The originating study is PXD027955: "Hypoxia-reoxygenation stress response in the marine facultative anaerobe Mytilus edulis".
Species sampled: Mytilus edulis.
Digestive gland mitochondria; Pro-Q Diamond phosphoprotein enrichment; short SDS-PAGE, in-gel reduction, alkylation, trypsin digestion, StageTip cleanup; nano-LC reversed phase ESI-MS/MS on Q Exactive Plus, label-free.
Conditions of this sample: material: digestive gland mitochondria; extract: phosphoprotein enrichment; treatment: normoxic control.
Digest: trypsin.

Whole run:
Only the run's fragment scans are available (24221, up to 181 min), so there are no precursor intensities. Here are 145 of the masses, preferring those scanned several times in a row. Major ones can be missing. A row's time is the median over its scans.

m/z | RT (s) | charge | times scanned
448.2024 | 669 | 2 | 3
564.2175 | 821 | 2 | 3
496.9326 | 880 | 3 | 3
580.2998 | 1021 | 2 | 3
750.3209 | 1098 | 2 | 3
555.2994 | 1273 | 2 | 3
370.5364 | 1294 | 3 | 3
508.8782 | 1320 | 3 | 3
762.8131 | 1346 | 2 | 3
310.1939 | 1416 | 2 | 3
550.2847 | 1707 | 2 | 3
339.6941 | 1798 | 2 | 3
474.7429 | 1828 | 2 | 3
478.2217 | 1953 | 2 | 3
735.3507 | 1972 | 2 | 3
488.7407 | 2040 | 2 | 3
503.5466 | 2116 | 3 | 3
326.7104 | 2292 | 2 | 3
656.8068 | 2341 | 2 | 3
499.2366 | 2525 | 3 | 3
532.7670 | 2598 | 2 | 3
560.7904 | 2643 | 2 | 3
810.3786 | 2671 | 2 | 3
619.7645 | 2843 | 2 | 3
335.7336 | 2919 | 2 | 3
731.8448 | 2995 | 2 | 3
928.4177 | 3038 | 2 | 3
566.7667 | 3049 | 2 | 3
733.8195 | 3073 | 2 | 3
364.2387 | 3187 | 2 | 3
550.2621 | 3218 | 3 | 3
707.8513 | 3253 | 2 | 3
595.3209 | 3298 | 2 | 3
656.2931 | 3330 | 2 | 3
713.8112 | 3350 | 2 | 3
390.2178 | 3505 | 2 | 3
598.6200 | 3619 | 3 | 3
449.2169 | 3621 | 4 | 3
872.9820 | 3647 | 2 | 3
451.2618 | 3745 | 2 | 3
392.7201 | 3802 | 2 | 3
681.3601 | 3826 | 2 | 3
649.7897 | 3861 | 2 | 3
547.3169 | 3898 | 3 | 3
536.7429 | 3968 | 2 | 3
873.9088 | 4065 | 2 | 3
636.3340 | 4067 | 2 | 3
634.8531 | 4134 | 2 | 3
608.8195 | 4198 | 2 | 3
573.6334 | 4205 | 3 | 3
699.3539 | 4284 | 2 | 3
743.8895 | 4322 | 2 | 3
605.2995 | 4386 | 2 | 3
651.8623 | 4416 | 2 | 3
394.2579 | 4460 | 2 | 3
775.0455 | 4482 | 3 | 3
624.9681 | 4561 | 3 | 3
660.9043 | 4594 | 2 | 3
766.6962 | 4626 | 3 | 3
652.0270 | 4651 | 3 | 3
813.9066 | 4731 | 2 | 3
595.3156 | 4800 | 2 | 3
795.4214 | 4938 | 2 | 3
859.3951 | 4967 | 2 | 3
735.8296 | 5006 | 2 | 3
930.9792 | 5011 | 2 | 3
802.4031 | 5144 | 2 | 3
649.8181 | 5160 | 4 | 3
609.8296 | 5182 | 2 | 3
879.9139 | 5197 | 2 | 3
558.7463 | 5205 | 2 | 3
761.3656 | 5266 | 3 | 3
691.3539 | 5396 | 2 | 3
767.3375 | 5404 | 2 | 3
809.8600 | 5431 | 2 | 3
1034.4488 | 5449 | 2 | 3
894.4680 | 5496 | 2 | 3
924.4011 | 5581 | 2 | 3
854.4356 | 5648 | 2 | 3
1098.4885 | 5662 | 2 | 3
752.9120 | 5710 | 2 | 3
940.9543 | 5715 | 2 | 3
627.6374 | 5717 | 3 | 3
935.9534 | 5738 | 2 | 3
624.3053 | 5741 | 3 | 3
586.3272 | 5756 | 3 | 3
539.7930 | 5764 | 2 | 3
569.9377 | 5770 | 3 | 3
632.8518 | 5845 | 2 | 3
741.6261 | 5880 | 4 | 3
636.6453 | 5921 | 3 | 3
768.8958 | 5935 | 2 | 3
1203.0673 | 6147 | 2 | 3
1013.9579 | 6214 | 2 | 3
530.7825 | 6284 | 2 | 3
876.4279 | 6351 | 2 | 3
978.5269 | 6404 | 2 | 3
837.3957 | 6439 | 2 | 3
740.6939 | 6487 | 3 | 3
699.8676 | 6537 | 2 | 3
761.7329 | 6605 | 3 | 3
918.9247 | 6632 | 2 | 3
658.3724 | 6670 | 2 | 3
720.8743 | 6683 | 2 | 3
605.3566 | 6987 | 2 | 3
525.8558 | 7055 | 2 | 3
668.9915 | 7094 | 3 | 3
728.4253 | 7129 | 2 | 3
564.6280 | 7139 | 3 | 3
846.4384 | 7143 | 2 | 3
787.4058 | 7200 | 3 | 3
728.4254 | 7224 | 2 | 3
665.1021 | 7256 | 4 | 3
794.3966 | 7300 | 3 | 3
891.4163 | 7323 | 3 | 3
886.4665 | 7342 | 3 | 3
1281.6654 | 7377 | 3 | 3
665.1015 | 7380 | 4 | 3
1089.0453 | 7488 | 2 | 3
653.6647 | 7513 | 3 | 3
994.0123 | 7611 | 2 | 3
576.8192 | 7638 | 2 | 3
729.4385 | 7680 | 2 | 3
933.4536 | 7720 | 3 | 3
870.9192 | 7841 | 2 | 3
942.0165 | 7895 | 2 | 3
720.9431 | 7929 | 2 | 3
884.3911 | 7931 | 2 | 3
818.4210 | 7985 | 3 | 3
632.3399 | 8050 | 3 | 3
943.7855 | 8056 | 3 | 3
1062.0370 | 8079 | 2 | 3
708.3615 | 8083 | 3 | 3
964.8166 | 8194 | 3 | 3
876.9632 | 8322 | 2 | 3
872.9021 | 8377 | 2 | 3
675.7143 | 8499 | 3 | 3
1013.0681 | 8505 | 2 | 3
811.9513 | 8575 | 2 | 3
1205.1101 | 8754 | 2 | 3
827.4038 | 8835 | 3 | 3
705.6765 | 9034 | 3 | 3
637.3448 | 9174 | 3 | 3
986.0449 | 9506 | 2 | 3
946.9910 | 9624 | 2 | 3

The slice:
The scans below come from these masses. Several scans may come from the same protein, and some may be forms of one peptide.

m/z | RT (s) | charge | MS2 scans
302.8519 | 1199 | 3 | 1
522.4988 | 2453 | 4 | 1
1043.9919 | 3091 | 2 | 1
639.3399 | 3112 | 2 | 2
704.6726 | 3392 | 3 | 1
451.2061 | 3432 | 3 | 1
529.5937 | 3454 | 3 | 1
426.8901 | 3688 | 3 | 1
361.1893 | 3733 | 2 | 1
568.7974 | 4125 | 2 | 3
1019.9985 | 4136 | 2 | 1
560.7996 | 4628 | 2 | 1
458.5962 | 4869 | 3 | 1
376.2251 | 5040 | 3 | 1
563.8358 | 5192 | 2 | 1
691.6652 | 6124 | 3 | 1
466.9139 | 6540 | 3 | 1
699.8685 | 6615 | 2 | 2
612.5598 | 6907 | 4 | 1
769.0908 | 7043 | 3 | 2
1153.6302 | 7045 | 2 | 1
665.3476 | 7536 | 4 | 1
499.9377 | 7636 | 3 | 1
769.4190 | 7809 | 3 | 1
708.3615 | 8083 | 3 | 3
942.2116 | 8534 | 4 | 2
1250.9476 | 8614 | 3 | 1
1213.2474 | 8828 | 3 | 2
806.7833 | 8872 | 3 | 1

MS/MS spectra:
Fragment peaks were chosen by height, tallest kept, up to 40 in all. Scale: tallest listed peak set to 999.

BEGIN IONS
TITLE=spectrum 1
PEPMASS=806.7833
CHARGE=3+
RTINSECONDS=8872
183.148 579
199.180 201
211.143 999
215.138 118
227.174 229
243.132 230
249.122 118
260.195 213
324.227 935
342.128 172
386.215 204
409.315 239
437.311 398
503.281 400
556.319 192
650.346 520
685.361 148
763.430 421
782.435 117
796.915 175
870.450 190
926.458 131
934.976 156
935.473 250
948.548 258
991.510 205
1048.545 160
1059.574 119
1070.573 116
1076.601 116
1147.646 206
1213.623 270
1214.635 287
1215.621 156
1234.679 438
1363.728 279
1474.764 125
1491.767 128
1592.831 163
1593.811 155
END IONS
Rank 1: LPLIIEFTQESAQK[+57.0215]IFGGEIK (high, 90%)
From: Protein disulfide-isomerase (MEDL_49254, A0A8S3TYR7)
Peaks accounted for: 260.195 = y2, 503.281 = y5, 650.346 = y6, 763.430 = y7, 948.548 = y8, 1076.601 = y9, 1147.646 = y10, 1234.679 = y11, 1363.728 = y12, 1491.767 = y13, 1592.831 = y14, 796.915 = y14++, 870.450 = y15++, 934.976 = y16++, 991.510 = y17++, 211.143 = b2, 324.227 = b3, 437.311 = b4, 1059.574 = y9-NH3, 1474.764 = y13-NH3, 926.458 = y16-NH3++, 183.148 = a2, 409.315 = a4, 199.180 = int(LI-CO), 215.138 = int(IE-CO), 227.174 = int(LI), 243.132 = int(IE), 249.122 = int(FT), 935.473 = y16++ isotope

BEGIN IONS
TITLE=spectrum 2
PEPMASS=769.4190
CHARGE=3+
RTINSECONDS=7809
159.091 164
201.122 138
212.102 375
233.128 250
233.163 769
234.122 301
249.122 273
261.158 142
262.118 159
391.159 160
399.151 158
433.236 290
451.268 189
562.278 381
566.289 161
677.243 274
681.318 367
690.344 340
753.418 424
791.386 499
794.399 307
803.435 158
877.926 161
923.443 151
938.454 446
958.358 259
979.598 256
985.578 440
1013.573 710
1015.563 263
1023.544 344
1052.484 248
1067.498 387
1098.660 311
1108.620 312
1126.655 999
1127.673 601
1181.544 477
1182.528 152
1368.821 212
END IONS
Rank 1: FISAN[+0.9840]RLPLIIEFTQESAQK (high, 90%)
From: Protein disulfide-isomerase (MEDL_49254, A0A8S3TYR7)
Peaks accounted for: 433.236 = y4, 562.278 = y5, 791.386 = y7, 938.454 = y8, 1067.498 = y9, 1023.544 = y18++, 261.158 = b2, 690.344 = b6, 803.435 = b7, 1013.573 = b9, 1126.655 = b10, 233.163 = a2, 985.578 = a9, 1098.660 = a10, 201.122 = int(IS), 249.122 = int(FT)

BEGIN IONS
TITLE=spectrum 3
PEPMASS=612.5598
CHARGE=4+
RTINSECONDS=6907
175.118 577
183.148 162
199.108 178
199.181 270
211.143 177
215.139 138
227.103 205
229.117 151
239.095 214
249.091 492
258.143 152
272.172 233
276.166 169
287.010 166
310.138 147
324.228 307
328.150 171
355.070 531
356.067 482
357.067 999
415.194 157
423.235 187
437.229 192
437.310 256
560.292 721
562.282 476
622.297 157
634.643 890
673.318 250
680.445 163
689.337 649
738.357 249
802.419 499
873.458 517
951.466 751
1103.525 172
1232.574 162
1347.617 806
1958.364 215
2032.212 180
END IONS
Rank 1: M[+15.9949]TALIPETVKDETEALEHFTR (very high, 99%)
From: FAF1 (MEDL_24155, A0A8S3RP21)
Peaks accounted for: 175.118 = y1, 276.166 = y2, 423.235 = y3, 560.292 = y4, 689.337 = y5, 802.419 = y6, 873.458 = y7, 437.229 = y7++, 1232.574 = y10, 1347.617 = y11, 738.357 = y12++, 951.466 = y16++, 634.643 = y16+++, 249.091 = b2, 415.194 = b4-H2O, 183.148 = int(IP-CO), 199.108 = int(PE-CO), 211.143 = int(IP), 227.103 = int(PE), 310.138 = int(PET-H2O), 324.228 = int(LIP), 328.150 = int(PET)

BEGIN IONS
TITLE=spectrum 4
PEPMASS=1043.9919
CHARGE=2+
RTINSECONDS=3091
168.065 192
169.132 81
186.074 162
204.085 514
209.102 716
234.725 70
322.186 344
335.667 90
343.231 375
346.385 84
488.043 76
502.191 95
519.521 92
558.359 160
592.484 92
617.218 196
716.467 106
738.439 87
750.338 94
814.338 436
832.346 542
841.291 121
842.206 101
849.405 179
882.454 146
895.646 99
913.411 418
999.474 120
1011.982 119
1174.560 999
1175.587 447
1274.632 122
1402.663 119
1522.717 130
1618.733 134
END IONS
Rank 1: AHLM[+15.9949]SEEVPADW[+31.9898]DSKPVK (very low, 35%)
From: Protein disulfide-isomerase (MEDL_49254, A0A8S3TYR7), if the peptide is right
Peaks accounted for: 343.231 = y3, 558.359 = y5, 1174.560 = y10, 1402.663 = y12, 1618.733 = y14, 209.102 = b2, 322.186 = b3, 814.338 = b7, 913.411 = b8, 999.474 = y17-H2O++, 750.338 = b7-CH4SO, 849.405 = b8-CH4SO, 1011.982 = precursor-CH4SO++, 502.191 = int(PADW[+31.9898]), 617.218 = int(PADW[+31.9898]D)

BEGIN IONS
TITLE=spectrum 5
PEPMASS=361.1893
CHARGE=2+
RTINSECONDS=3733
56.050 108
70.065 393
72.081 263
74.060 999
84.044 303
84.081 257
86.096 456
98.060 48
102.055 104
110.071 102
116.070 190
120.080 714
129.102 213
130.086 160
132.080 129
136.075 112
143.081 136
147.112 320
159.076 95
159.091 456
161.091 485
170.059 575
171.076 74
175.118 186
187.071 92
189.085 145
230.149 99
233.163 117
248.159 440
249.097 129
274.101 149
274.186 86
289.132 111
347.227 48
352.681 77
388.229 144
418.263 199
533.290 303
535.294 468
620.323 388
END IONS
Rank 1: TSDAVTK (very high, 99%)
From: Protein disulfide-isomerase (MEDL_49254, A0A8S3TYR7)
Peaks accounted for: 147.112 = y1, 248.159 = y2, 347.227 = y3, 418.263 = y4, 533.290 = y5, 620.323 = y6, 189.085 = b2, 129.102 = y1-H2O, 130.086 = y1-NH3, 230.149 = y2-H2O, 171.076 = b2-H2O, 74.060 = a1, 161.091 = a2, 159.076 = int(DA-CO), 187.071 = int(DA), 274.101 = int(SDA), 72.081 = imm V, 84.081 = imm K-NH3

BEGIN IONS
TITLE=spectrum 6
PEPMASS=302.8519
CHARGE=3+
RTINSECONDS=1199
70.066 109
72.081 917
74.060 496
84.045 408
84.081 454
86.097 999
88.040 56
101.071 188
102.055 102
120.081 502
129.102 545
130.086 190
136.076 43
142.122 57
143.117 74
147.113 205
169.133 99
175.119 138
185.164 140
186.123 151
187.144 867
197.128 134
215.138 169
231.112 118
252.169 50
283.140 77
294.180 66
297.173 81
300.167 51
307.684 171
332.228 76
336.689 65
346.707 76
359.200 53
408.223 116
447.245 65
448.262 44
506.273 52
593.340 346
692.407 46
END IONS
Rank 1: TLVGKNFK (very high, 99%)
From: Protein disulfide-isomerase (MEDL_49254, A0A8S3TYR7)
Peaks accounted for: 147.113 = y1, 74.060 = y1++, 294.180 = y2, 408.223 = y3, 593.340 = y5, 297.173 = y5++, 692.407 = y6, 346.707 = y6++, 215.138 = b2, 129.102 = y1-H2O, 130.086 = y1-NH3, 197.128 = b2-H2O, 187.144 = a2, 186.123 = int(GK), 300.167 = int(GKN), 72.081 = imm V, 84.081 = imm K-NH3, 86.097 = imm L/I, 120.081 = imm F

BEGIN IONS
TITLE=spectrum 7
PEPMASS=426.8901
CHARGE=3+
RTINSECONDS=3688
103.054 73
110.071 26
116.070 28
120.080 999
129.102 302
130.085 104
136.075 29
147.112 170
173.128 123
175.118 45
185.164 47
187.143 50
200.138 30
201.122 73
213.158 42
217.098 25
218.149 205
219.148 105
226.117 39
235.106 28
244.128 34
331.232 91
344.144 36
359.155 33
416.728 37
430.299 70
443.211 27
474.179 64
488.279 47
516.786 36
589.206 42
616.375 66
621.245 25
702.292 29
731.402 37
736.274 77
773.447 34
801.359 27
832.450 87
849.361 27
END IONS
Rank 1: FN[+0.9840]DKDDIVIAK (high, 95%)
From: Protein disulfide-isomerase (MEDL_49254, A0A8S3TYR7)
Peaks accounted for: 147.112 = y1, 218.149 = y2, 331.232 = y3, 430.299 = y4, 621.245 = b5, 736.274 = b6, 849.361 = b7, 129.102 = y1-H2O, 130.085 = y1-NH3, 200.138 = y2-H2O, 201.122 = y2-NH3, 235.106 = a2, 185.164 = int(IV-CO), 213.158 = int(IV), 244.128 = int(DK), 344.144 = int(DDI), 359.155 = int(N[+0.9840]DK), 443.211 = int(DDIV), 474.179 = int(N[+0.9840]DKD), 120.080 = imm F

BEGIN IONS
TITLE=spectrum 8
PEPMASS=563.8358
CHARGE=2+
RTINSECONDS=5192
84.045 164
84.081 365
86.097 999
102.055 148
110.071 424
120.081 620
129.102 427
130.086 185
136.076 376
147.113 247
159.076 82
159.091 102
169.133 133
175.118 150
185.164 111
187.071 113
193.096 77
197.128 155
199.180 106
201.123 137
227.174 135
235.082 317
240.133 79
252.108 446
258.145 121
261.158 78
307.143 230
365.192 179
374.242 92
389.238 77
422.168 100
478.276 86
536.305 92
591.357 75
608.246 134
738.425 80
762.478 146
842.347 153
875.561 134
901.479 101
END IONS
Rank 1: NHILLFLEK (very high, 99%)
From: Protein disulfide-isomerase (MEDL_49254, A0A8S3TYR7)
Peaks accounted for: 147.113 = y1, 389.238 = y3, 536.305 = y4, 762.478 = y6, 875.561 = y7, 252.108 = b2, 365.192 = b3, 478.276 = b4, 591.357 = b5, 738.425 = b6, 129.102 = y1-H2O, 130.086 = y1-NH3, 258.145 = y2-H2O, 235.082 = b2-NH3, 199.180 = int(IL-CO), 227.174 = int(IL), 261.158 = int(LF), 374.242 = int(LLF), 84.045 = imm E-H2O, 84.081 = imm K-NH3, 86.097 = imm L/I, 102.055 = imm E, 110.071 = imm H, 120.081 = imm F

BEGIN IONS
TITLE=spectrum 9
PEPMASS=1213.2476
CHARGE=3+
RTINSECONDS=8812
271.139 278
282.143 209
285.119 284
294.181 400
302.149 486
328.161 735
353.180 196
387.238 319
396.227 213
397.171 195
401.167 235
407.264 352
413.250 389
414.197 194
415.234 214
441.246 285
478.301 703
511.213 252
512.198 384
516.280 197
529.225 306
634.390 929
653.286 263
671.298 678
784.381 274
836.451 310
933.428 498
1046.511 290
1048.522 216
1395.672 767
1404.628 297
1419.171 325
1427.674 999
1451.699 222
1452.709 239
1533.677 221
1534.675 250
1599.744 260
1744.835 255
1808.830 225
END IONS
Rank 1: AAQGIDDIPFGITSNTDIFKEYEM[+15.9949]ESDGVALFK (high, 90%)
From: Protein disulfide-isomerase (MEDL_49254, A0A8S3TYR7)
Peaks accounted for: 294.181 = y2, 407.264 = y3, 478.301 = y4, 634.390 = y6, 836.451 = y8, 1404.628 = y12, 1533.677 = y13, 1808.830 = y15, 1427.674 = y25++, 271.139 = b3, 328.161 = b4, 441.246 = b5, 671.298 = b7, 784.381 = b8, 1048.522 = y10-CH4SO, 1744.835 = y15-CH4SO, 1395.672 = y25-CH4SO++, 1419.171 = y25-NH3++, 653.286 = b7-H2O, 413.250 = a5, 302.149 = int(PFG), 401.167 = int(GIDD), 414.197 = int(QGID), 415.234 = int(IPFG), 516.280 = int(PFGIT), 1534.675 = y13 isotope

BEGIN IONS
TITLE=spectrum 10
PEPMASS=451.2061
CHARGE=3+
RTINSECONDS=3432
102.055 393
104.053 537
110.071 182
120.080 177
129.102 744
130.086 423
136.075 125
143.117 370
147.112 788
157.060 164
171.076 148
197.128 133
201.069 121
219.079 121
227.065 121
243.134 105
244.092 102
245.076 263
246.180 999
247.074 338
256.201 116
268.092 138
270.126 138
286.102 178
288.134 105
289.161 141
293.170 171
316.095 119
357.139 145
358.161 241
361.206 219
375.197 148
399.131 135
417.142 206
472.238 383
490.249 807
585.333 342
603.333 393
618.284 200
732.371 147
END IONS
Rank 1: MDSTANEIEDVK (very high, 99%)
From: Protein disulfide-isomerase (MEDL_49254, A0A8S3TYR7)
Peaks accounted for: 147.112 = y1, 246.180 = y2, 361.206 = y3, 490.249 = y4, 603.333 = y5, 732.371 = y6, 247.074 = b2, 129.102 = y1-H2O, 130.086 = y1-NH3, 472.238 = y4-H2O, 316.095 = b3-H2O, 417.142 = b4-H2O, 219.079 = a2, 227.065 = int(ED-H2O), 243.134 = int(EI), 244.092 = int(NE), 245.076 = int(ED), 358.161 = int(IED), 102.055 = imm E, 104.053 = imm M

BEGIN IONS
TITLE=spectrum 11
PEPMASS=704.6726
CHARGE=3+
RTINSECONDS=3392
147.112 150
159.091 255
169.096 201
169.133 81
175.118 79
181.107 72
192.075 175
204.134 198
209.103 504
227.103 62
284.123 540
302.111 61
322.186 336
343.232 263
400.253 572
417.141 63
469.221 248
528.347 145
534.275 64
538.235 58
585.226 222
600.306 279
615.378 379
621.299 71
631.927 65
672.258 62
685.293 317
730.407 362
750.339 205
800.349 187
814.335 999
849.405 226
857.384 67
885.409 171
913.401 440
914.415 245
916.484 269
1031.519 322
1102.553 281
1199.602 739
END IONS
Rank 1: AHLM[+15.9949]SEEVPADWDSK[+57.0215]PVK (low, 45%); or AHLM[+15.9949]SEEVPADWDSKPVK[+57.0215] (very low, 25%)
From: Protein disulfide-isomerase (MEDL_49254, A0A8S3TYR7), if the peptide is right
Fragments explained for the first candidate: 147.112 = y1, 343.232 = y3, 528.347 = y4, 615.378 = y5, 730.407 = y6, 916.484 = y7, 1031.519 = y8, 1102.553 = y9, 1199.602 = y10, 600.306 = y10++, 209.103 = b2, 322.186 = b3, 469.221 = b4, 685.293 = b6, 814.335 = b7, 913.401 = b8, 538.235 = b5-H2O, 621.299 = b6-CH4SO, 750.339 = b7-CH4SO, 849.405 = b8-CH4SO, 181.107 = a2, 885.409 = a8, 169.096 = int(PA), 284.123 = int(PAD), 302.111 = int(DW), 417.141 = int(DWD), 585.226 = int(PADWD), 672.258 = int(PADWDS), 159.091 = imm W

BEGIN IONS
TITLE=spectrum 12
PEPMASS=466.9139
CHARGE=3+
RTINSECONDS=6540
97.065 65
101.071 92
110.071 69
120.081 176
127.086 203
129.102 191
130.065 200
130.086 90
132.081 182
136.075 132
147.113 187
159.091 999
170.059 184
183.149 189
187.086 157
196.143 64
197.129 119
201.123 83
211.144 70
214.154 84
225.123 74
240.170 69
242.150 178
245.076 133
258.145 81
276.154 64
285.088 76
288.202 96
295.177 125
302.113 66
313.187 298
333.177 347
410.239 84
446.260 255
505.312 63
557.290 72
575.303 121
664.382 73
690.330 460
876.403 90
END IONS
Rank 1: QLAPIWDELGEK (very high, 99%)
From: Protein disulfide-isomerase (MEDL_49254, A0A8S3TYR7)
Peaks accounted for: 147.113 = y1, 276.154 = y2, 333.177 = y3, 446.260 = y4, 575.303 = y5, 690.330 = y6, 876.403 = y7, 242.150 = b2, 313.187 = b3, 410.239 = b4, 129.102 = y1-H2O, 130.086 = y1-NH3, 258.145 = y2-H2O, 557.290 = y5-H2O, 225.123 = b2-NH3, 295.177 = b3-H2O, 505.312 = b5-H2O, 101.071 = a1, 214.154 = a2, 183.149 = int(PI-CO), 211.144 = int(PI), 245.076 = int(DE), 302.113 = int(WD), 159.091 = imm W

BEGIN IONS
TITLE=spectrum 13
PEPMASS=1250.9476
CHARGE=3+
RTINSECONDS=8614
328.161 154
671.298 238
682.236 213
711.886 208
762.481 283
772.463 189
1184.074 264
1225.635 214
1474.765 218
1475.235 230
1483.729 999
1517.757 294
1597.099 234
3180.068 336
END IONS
Rank 1: AAQGIDDIPFGITSNTDIFKEYEMESDGVALFKK picked at isotope +1 (low, 60%)
From: Protein disulfide-isomerase (MEDL_49254, A0A8S3TYR7), if the peptide is right
Peaks accounted for: 762.481 = y7, 1483.729 = y26++, 328.161 = b4, 671.298 = b7, 1475.235 = y26-NH3++

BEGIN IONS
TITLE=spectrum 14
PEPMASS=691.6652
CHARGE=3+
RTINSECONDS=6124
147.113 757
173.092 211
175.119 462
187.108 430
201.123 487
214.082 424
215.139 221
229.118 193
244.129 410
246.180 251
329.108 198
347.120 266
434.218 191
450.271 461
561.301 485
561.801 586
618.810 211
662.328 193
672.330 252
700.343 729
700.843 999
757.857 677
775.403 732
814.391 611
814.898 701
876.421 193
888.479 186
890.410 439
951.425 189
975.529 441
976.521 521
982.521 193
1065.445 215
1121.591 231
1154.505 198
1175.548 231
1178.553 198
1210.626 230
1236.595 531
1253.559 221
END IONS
Rank 1: GSSDVIDYN[+0.9840]GERTLDGFVK (very high, 99%)
From: Protein disulfide-isomerase (MEDL_49254, A0A8S3TYR7)
Peaks accounted for: 147.113 = y1, 246.180 = y2, 450.271 = y4, 1121.591 = y10, 561.301 = y10++, 618.810 = y11++, 700.343 = y12++, 757.857 = y13++, 814.391 = y14++, 347.120 = b4, 214.082 = b3-H2O, 329.108 = b4-H2O, 561.801 = y10++ isotope, 700.843 = y12++ isotope, 814.898 = y14++ isotope

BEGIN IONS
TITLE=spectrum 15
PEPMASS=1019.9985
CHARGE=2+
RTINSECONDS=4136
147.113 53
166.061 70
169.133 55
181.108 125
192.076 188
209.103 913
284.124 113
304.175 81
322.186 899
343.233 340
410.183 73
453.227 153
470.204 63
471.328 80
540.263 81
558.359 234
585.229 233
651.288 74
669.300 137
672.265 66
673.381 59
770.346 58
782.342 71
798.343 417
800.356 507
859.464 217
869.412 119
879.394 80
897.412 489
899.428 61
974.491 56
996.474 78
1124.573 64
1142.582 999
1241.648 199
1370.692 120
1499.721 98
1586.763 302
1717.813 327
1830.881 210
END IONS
Rank 1: AHLMSEEVPADWDSKPVK (very high, 99%)
From: Protein disulfide-isomerase (MEDL_49254, A0A8S3TYR7)
Peaks accounted for: 147.113 = y1, 343.233 = y3, 471.328 = y4, 558.359 = y5, 673.381 = y6, 859.464 = y7, 974.491 = y8, 1142.582 = y10, 1241.648 = y11, 1370.692 = y12, 1499.721 = y13, 1586.763 = y14, 1717.813 = y15, 1830.881 = y16, 209.103 = b2, 322.186 = b3, 453.227 = b4, 540.263 = b5, 669.300 = b6, 798.343 = b7, 897.412 = b8, 1124.573 = y10-H2O, 304.175 = b3-H2O, 651.288 = b6-H2O, 879.394 = b8-H2O, 181.108 = a2, 770.346 = a7, 869.412 = a8, 284.124 = int(PAD), 470.204 = int(PADW), 585.229 = int(PADWD), 672.265 = int(PADWDS)

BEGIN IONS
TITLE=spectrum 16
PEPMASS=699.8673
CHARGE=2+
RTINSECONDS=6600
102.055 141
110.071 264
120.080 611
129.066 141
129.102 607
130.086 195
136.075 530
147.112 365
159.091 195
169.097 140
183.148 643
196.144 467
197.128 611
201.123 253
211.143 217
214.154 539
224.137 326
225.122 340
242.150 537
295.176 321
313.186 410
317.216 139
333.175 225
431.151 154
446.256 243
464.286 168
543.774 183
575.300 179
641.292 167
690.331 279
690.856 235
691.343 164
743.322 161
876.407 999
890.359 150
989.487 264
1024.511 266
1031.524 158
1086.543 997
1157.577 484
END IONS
The same neutral mass as scan 12, in a different charge state. Shared peaks include that scan's b2, b3, y1, y3, y4, y5, y6 and y7.
Rank 1: QLAPIWDELGEK (very high, 99%)
From: Protein disulfide-isomerase (MEDL_49254, A0A8S3TYR7)
Peaks accounted for: 147.112 = y1, 333.175 = y3, 446.256 = y4, 575.300 = y5, 690.331 = y6, 876.407 = y7, 989.487 = y8, 1086.543 = y9, 543.774 = y9++, 1157.577 = y10, 242.150 = b2, 313.186 = b3, 129.102 = y1-H2O, 130.086 = y1-NH3, 224.137 = b2-H2O, 225.122 = b2-NH3, 295.176 = b3-H2O, 214.154 = a2, 690.856 = precursor-H2O++, 169.097 = int(AP), 183.148 = int(PI-CO), 211.143 = int(PI), 431.151 = int(WDE), 641.292 = int(PIWDE), 102.055 = imm E, 159.091 = imm W

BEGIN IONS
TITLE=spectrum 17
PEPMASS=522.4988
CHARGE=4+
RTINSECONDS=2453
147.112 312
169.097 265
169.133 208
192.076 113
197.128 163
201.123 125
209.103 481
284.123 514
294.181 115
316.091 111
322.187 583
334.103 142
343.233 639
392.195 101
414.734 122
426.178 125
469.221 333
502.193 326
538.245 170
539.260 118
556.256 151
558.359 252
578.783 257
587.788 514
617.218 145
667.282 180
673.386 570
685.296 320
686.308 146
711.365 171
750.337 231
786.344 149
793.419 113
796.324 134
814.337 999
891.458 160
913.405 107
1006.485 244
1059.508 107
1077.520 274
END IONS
Relative to scan 15, this peptide measures about 47.98 Da heavier. The peaks in common include that scan's b2, b3, y1, y3, y5 and y6.
Rank 1: AHLM[+15.9949]SEEVPADW[+31.9898]DSKPVK (high, 90%)
From: Protein disulfide-isomerase (MEDL_49254, A0A8S3TYR7)
Peaks accounted for: 147.112 = y1, 343.233 = y3, 558.359 = y5, 673.386 = y6, 891.458 = y7, 1006.485 = y8, 1077.520 = y9, 539.260 = y9++, 587.788 = y10++, 392.195 = y10+++, 209.103 = b2, 322.187 = b3, 469.221 = b4, 556.256 = b5, 685.296 = b6, 814.337 = b7, 913.405 = b8, 1059.508 = y9-H2O, 578.783 = y10-H2O++, 538.245 = b5-H2O, 667.282 = b6-H2O, 750.337 = b7-CH4SO, 796.324 = b7-H2O, 786.344 = a7, 169.097 = int(PA), 169.133 = int(VP-CO), 197.128 = int(VP), 284.123 = int(PAD), 334.103 = int(DW[+31.9898]), 502.193 = int(PADW[+31.9898]), 617.218 = int(PADW[+31.9898]D)

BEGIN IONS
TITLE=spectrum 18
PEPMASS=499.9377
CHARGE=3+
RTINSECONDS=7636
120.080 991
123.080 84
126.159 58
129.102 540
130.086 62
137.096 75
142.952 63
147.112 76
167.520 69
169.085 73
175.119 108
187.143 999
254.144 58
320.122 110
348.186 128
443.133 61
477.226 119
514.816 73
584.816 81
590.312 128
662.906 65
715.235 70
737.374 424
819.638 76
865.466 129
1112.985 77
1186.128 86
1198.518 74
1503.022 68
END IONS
Rank 1: TLDGFVKFLESGGK (very high, 99%)
From: Protein disulfide-isomerase (MEDL_49254, A0A8S3TYR7)
Peaks accounted for: 147.112 = y1, 348.186 = y4, 477.226 = y5, 590.312 = y6, 737.374 = y7, 865.466 = y8, 584.816 = y11++, 129.102 = y1-H2O, 130.086 = y1-NH3, 187.143 = a2, 320.122 = int(DGF), 120.080 = imm F

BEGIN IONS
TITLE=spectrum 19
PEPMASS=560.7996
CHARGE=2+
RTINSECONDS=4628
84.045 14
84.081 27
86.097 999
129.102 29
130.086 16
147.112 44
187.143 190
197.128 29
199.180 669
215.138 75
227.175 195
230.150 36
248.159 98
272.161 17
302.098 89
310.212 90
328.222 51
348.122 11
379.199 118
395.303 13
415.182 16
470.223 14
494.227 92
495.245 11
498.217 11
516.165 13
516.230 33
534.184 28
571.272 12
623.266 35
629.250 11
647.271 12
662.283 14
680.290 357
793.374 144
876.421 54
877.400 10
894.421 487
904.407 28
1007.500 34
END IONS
Rank 1: LITLGEDMTK (very high, 99%)
From: Protein disulfide-isomerase (MEDL_49254, A0A8S3TYR7)
Peaks accounted for: 147.112 = y1, 248.159 = y2, 379.199 = y3, 494.227 = y4, 623.266 = y5, 680.290 = y6, 793.374 = y7, 894.421 = y8, 1007.500 = y9, 227.175 = b2, 328.222 = b3, 129.102 = y1-H2O, 130.086 = y1-NH3, 230.150 = y2-H2O, 662.283 = y6-H2O, 877.400 = y8-NH3, 310.212 = b3-H2O, 199.180 = a2, 187.143 = int(IT-CO), 197.128 = int(IT-H2O), 215.138 = int(IT), 272.161 = int(TLG), 302.098 = int(GED), 348.122 = int(DMT), 415.182 = int(LGED), 84.045 = imm E-H2O, 84.081 = imm K-NH3, 86.097 = imm L/I

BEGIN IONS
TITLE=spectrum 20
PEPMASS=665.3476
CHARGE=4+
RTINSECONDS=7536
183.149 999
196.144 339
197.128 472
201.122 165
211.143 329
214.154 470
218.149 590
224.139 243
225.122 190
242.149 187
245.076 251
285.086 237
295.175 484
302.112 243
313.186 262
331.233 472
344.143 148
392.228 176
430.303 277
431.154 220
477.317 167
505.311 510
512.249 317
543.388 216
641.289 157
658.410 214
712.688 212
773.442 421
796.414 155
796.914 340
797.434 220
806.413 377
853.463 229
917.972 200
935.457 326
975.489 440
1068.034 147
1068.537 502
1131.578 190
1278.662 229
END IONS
Against scan 7, this peptide measures about 1379.71 Da heavier. Shared peaks include scan 7's y2, y3 and y4.
Rank 1: QLAPIWDELGEKFN[+0.9840]DKDDIVIAK (high, 95%)
From: Protein disulfide-isomerase (MEDL_49254, A0A8S3TYR7)
Peaks accounted for: 218.149 = y2, 331.233 = y3, 430.303 = y4, 543.388 = y5, 658.410 = y6, 773.442 = y7, 1131.578 = y10, 1278.662 = y11, 796.914 = y14++, 853.463 = y15++, 917.972 = y16++, 975.489 = y17++, 1068.537 = y18++, 712.688 = y18+++, 806.413 = y21+++, 242.149 = b2, 313.186 = b3, 201.122 = y2-NH3, 224.139 = b2-H2O, 225.122 = b2-NH3, 295.175 = b3-H2O, 392.228 = b4-H2O, 505.311 = b5-H2O, 935.457 = b8-H2O, 214.154 = a2, 183.149 = int(PI-CO), 211.143 = int(PI), 245.076 = int(DE), 302.112 = int(WD), 344.143 = int(DDI), 431.154 = int(WDE), 512.249 = int(PIWD), 641.289 = int(PIWDE)

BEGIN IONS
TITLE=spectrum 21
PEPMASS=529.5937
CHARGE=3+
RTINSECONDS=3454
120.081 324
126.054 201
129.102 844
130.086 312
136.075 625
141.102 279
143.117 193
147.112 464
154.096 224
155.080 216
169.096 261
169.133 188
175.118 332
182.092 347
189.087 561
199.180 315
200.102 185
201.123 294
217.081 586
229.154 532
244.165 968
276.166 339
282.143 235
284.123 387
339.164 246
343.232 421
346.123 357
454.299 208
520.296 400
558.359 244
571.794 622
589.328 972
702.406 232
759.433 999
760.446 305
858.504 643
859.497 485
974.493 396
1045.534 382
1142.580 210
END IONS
Compared with scan 15, the neutral mass is about 452.22 Da lighter. Recurring here: scan 15's y1, y3, y5, y8 and y10. Moved by the same mass: that scan's b6 to 217.081 (b2 here), b7 to 346.123 (b3 here).
Rank 1: SEEVPADWDSKPVK (very high, 99%)
From: Protein disulfide-isomerase (MEDL_49254, A0A8S3TYR7)
Peaks accounted for: 147.112 = y1, 343.232 = y3, 558.359 = y5, 974.493 = y8, 1045.534 = y9, 1142.580 = y10, 571.794 = y10++, 217.081 = b2, 346.123 = b3, 129.102 = y1-H2O, 130.086 = y1-NH3, 229.154 = y2-NH3, 454.299 = y4-NH3, 189.087 = a2, 284.123 = int(PAD)

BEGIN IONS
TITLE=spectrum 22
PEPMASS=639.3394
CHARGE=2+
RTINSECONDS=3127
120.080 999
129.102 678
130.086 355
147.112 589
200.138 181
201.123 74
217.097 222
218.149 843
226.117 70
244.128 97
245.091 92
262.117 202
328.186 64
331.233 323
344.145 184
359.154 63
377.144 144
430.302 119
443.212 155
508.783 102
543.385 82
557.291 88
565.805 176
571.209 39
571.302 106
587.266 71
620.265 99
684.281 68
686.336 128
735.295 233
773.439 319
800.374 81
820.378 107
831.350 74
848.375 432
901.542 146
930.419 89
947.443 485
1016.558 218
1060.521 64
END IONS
Relative to scan 7, the neutral mass is about 0.98 Da lighter. The peaks in common include scan 7's y1, y2, y3 and y4. Moved by the same mass: scan 7's b5 to 620.265, b6 to 735.295, b7 to 848.375.
Rank 1: FNDKDDIVIAK (very high, 99%)
From: Protein disulfide-isomerase (MEDL_49254, A0A8S3TYR7)
Peaks accounted for: 147.112 = y1, 218.149 = y2, 331.233 = y3, 430.302 = y4, 543.385 = y5, 773.439 = y7, 1016.558 = y9, 508.783 = y9++, 565.805 = y10++, 262.117 = b2, 377.144 = b3, 620.265 = b5, 735.295 = b6, 848.375 = b7, 947.443 = b8, 1060.521 = b9, 129.102 = y1-H2O, 130.086 = y1-NH3, 200.138 = y2-H2O, 201.123 = y2-NH3, 245.091 = b2-NH3, 831.350 = b7-NH3, 930.419 = b8-NH3, 820.378 = a7, 244.128 = int(DK), 328.186 = int(DIV), 344.145 = int(DDI), 359.154 = int(DKD), 443.212 = int(DDIV), 120.080 = imm F

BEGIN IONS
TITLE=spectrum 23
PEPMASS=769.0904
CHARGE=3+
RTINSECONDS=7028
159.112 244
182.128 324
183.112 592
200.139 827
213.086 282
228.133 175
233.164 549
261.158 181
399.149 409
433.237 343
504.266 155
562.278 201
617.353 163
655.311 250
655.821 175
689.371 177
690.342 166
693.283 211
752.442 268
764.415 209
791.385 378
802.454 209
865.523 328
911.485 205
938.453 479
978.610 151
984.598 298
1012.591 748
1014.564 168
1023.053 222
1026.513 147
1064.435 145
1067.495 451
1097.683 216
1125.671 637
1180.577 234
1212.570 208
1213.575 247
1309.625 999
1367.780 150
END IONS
Against scan 2, the neutral mass is about 0.99 Da lighter. Shared peaks include scan 2's b2, y4, y5, y7, y8 and y9. Moved by the same mass, divided by the ion's charge: scan 2's b6 to 689.371, b7 to 802.454, b9 to 1012.591, b10 to 1125.671, y18++ to 1023.053.
Rank 1: FISANRLPLIIEFTQESAQK (very high, 99%)
From: Protein disulfide-isomerase (MEDL_49254, A0A8S3TYR7)
Peaks accounted for: 433.237 = y4, 562.278 = y5, 690.342 = y6, 791.385 = y7, 938.453 = y8, 1067.495 = y9, 1180.577 = y10, 1023.053 = y18++, 261.158 = b2, 689.371 = b6, 802.454 = b7, 1012.591 = b9, 1125.671 = b10, 233.164 = a2, 984.598 = a9, 1097.683 = a10

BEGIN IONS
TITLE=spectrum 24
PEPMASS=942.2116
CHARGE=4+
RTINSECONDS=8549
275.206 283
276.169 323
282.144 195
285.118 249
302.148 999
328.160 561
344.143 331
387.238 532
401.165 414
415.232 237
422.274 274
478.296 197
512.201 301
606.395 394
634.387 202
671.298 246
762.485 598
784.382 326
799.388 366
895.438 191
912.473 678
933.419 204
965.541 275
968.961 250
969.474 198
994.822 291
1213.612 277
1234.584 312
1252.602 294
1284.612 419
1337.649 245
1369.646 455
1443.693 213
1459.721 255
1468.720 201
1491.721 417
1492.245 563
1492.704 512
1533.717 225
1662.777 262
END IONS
Against scan 9, this peptide measures about 128.10 Da heavier. Recurring here: scan 9's b4, b7 and b8. Moved by the same mass, divided by the ion's charge: scan 9's y2 to 422.274 (y3 here), y4 to 606.395 (y5 here), y6 to 762.485 (y7 here), y25++ to 1491.721 (y26++ here).
Rank 1: AAQGIDDIPFGITSNTDIFKEYEM[+15.9949]ESDGVALFKK (high, 90%)
From: Protein disulfide-isomerase (MEDL_49254, A0A8S3TYR7)
Peaks accounted for: 275.206 = y2, 422.274 = y3, 606.395 = y5, 762.485 = y7, 895.438 = y15++, 968.961 = y16++, 1284.612 = y22++, 1491.721 = y26++, 994.822 = y26+++, 328.160 = b4, 671.298 = b7, 784.382 = b8, 1468.720 = y13-CH4SO, 1252.602 = y22-CH4SO++, 1459.721 = y26-CH4SO++, 302.148 = int(PFG), 344.143 = int(IDD), 401.165 = int(GIDD), 415.232 = int(IPFG)

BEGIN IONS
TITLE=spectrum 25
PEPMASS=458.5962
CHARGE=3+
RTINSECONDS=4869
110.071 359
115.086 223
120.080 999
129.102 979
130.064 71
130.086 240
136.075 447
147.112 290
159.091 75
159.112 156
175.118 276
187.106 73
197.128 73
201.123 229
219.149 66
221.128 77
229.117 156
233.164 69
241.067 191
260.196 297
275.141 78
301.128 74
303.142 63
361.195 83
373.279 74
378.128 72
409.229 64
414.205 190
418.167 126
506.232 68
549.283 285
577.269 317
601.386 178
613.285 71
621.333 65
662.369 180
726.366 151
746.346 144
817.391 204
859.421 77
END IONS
Rank 1: AADRYPVDIIIK (very high, 99%)
From: RAP domain-containing protein (MEDL_32817, A0A8S3SEX6)
Peaks accounted for: 147.112 = y1, 260.196 = y2, 373.279 = y3, 601.386 = y5, 414.205 = b4, 577.269 = b5, 129.102 = y1-H2O, 130.086 = y1-NH3, 549.283 = b10-NH3++, 115.086 = a2, 506.232 = int(ADRY), 136.075 = imm Y

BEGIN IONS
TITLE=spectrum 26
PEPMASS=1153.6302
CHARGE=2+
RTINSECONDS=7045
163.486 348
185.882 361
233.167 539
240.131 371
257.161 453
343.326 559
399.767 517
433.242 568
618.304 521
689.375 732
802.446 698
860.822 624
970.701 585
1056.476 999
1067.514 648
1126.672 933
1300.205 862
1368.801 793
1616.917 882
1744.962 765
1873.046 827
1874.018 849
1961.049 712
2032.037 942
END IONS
Rank 1: not identified

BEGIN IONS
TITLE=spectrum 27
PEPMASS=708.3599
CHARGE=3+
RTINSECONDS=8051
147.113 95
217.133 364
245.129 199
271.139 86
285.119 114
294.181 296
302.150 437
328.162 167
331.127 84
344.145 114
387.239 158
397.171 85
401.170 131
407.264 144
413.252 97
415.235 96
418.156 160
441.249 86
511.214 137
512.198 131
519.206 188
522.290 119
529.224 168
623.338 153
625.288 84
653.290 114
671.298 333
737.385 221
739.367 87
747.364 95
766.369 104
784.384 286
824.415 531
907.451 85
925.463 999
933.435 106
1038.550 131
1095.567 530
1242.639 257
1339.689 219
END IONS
Relative to scan 9, the neutral mass is about 1514.66 Da lighter. Recurring here: that scan's b3, b4, b5, b7, b8, y2 and y3.
Rank 1: AAQGIDDIPFGITSNTDIFK (very high, 99%)
From: Protein disulfide-isomerase (MEDL_49254, A0A8S3TYR7)
Peaks accounted for: 147.113 = y1, 294.181 = y2, 407.264 = y3, 522.290 = y4, 623.338 = y5, 737.385 = y6, 824.415 = y7, 925.463 = y8, 1038.550 = y9, 1095.567 = y10, 1242.639 = y11, 1339.689 = y12, 271.139 = b3, 328.162 = b4, 441.249 = b5, 671.298 = b7, 784.384 = b8, 907.451 = y8-H2O, 653.290 = b7-H2O, 766.369 = b8-H2O, 413.252 = a5, 217.133 = int(PF-CO), 245.129 = int(PF), 302.150 = int(PFG), 331.127 = int(NTD), 344.145 = int(IDD), 401.170 = int(GIDD), 415.235 = int(IPFG), 418.156 = int(SNTD)

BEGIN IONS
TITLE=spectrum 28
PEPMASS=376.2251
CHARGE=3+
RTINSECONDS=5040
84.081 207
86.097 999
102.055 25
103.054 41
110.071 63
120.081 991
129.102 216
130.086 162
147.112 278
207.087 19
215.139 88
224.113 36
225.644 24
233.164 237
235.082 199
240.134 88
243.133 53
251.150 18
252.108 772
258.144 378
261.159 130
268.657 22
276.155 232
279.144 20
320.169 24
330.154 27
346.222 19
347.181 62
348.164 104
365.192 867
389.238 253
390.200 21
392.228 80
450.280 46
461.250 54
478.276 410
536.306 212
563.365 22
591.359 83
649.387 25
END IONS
Same neutral mass as scan 8, in a different charge state, but 3 min earlier. The peaks in common include scan 8's b2, b3, b4, b5, y1, y3 and y4.
Rank 1: NHILLFLEK (very high, 99%)
From: Protein disulfide-isomerase (MEDL_49254, A0A8S3TYR7)
Peaks accounted for: 147.112 = y1, 276.155 = y2, 389.238 = y3, 536.306 = y4, 268.657 = y4++, 649.387 = y5, 252.108 = b2, 365.192 = b3, 478.276 = b4, 591.359 = b5, 129.102 = y1-H2O, 130.086 = y1-NH3, 258.144 = y2-H2O, 235.082 = b2-NH3, 347.181 = b3-H2O, 348.164 = b3-NH3, 461.250 = b4-NH3, 224.113 = a2, 450.280 = a4, 563.365 = a5, 215.139 = int(LE-CO), 233.164 = int(LF-CO), 243.133 = int(LE), 251.150 = int(HI), 261.159 = int(LF), 390.200 = int(FLE), 84.081 = imm K-NH3, 86.097 = imm L/I, 102.055 = imm E, 110.071 = imm H, 120.081 = imm F

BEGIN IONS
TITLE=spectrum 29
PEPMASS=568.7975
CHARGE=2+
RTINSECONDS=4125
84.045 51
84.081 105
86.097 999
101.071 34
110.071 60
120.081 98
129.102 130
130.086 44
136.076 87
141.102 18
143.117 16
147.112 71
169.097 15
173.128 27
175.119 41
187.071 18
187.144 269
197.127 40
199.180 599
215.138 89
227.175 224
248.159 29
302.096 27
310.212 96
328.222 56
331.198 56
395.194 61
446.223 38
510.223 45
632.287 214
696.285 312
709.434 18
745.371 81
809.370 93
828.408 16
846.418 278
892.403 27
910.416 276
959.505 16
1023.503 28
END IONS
Relative to scan 19, this peptide measures about 16.00 Da heavier. Shared peaks include scan 19's b2, b3, y1 and y2. Shifted by that mass: that scan's y3 to 395.194, y4 to 510.223, y6 to 696.285, y7 to 809.370, y8 to 910.416.
Rank 1: LITLGEDM[+15.9949]TK (very high, 99%)
From: Protein disulfide-isomerase (MEDL_49254, A0A8S3TYR7)
Peaks accounted for: 147.112 = y1, 248.159 = y2, 395.194 = y3, 510.223 = y4, 696.285 = y6, 809.370 = y7, 910.416 = y8, 1023.503 = y9, 227.175 = b2, 328.222 = b3, 129.102 = y1-H2O, 130.086 = y1-NH3, 331.198 = y3-CH4SO, 446.223 = y4-CH4SO, 632.287 = y6-CH4SO, 745.371 = y7-CH4SO, 846.418 = y8-CH4SO, 892.403 = y8-H2O, 959.505 = y9-CH4SO, 310.212 = b3-H2O, 199.180 = a2, 187.071 = int(GE), 187.144 = int(IT-CO), 197.127 = int(IT-H2O), 215.138 = int(IT), 302.096 = int(GED), 84.045 = imm E-H2O, 84.081 = imm K-NH3, 86.097 = imm L/I

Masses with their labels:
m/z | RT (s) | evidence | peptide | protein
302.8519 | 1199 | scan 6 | TLVGKNFK | Protein disulfide-isomerase (A0A8S3TYR7)
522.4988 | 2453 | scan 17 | AHLM[+15.9949]SEEVPADW[+31.9898]DSKPVK | Protein disulfide-isomerase (A0A8S3TYR7)
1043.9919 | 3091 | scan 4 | AHLM[+15.9949]SEEVPADW[+31.9898]DSKPVK (only a guess) | Protein disulfide-isomerase (A0A8S3TYR7), if the peptide is right
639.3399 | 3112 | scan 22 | FNDKDDIVIAK | Protein disulfide-isomerase (A0A8S3TYR7)
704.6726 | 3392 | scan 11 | AHLM[+15.9949]SEEVPADWDSK[+57.0215]PVK (only a guess) | Protein disulfide-isomerase (A0A8S3TYR7), if the peptide is right
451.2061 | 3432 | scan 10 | MDSTANEIEDVK | Protein disulfide-isomerase (A0A8S3TYR7)
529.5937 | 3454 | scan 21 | SEEVPADWDSKPVK | Protein disulfide-isomerase (A0A8S3TYR7)
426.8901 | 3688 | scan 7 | FN[+0.9840]DKDDIVIAK | Protein disulfide-isomerase (A0A8S3TYR7)
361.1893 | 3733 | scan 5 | TSDAVTK | Protein disulfide-isomerase (A0A8S3TYR7)
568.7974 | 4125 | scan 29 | LITLGEDM[+15.9949]TK | Protein disulfide-isomerase (A0A8S3TYR7)
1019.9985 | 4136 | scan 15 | AHLMSEEVPADWDSKPVK | Protein disulfide-isomerase (A0A8S3TYR7)
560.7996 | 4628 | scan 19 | LITLGEDMTK | Protein disulfide-isomerase (A0A8S3TYR7)
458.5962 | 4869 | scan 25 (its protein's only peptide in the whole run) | AADRYPVDIIIK | RAP domain-containing protein (A0A8S3SEX6) (rests on one peptide)
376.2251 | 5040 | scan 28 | NHILLFLEK | Protein disulfide-isomerase (A0A8S3TYR7)
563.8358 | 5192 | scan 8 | NHILLFLEK | Protein disulfide-isomerase (A0A8S3TYR7)
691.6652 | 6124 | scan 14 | GSSDVIDYN[+0.9840]GERTLDGFVK | Protein disulfide-isomerase (A0A8S3TYR7)
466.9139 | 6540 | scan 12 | QLAPIWDELGEK | Protein disulfide-isomerase (A0A8S3TYR7)
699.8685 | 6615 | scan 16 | QLAPIWDELGEK | Protein disulfide-isomerase (A0A8S3TYR7)
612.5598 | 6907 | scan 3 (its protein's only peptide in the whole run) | M[+15.9949]TALIPETVKDETEALEHFTR | FAF1 (A0A8S3RP21) (rests on one peptide)
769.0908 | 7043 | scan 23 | FISANRLPLIIEFTQESAQK | Protein disulfide-isomerase (A0A8S3TYR7)
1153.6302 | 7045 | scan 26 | unassigned | -
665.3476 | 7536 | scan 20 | QLAPIWDELGEKFN[+0.9840]DKDDIVIAK | Protein disulfide-isomerase (A0A8S3TYR7)
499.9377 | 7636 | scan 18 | TLDGFVKFLESGGK | Protein disulfide-isomerase (A0A8S3TYR7)
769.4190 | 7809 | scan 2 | FISAN[+0.9840]RLPLIIEFTQESAQK | Protein disulfide-isomerase (A0A8S3TYR7)
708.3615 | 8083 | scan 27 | AAQGIDDIPFGITSNTDIFK | Protein disulfide-isomerase (A0A8S3TYR7)
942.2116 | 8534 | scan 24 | AAQGIDDIPFGITSNTDIFKEYEM[+15.9949]ESDGVALFKK | Protein disulfide-isomerase (A0A8S3TYR7)
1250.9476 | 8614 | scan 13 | AAQGIDDIPFGITSNTDIFKEYEMESDGVALFKK picked at isotope +1 (uncertain) | Protein disulfide-isomerase (A0A8S3TYR7), if the peptide is right
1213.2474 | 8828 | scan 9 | AAQGIDDIPFGITSNTDIFKEYEM[+15.9949]ESDGVALFK | Protein disulfide-isomerase (A0A8S3TYR7)
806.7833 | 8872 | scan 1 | LPLIIEFTQESAQK[+57.0215]IFGGEIK | Protein disulfide-isomerase (A0A8S3TYR7)

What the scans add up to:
- Scans 1, 2, 5, 6, 7, 8, 9, 10, 12, 14, 15, 16, 17, 18, 19, 20, 21, 22, 23, 24, 27, 28 and 29: 17 peptides of Protein disulfide-isomerase (MEDL_49254, A0A8S3TYR7). These scans cover residues 171-204, 217-259, 313-322, 349-374, 398-432 and 445-470 of its 497 residues. Scans 4, 11 and 13 may belong here too.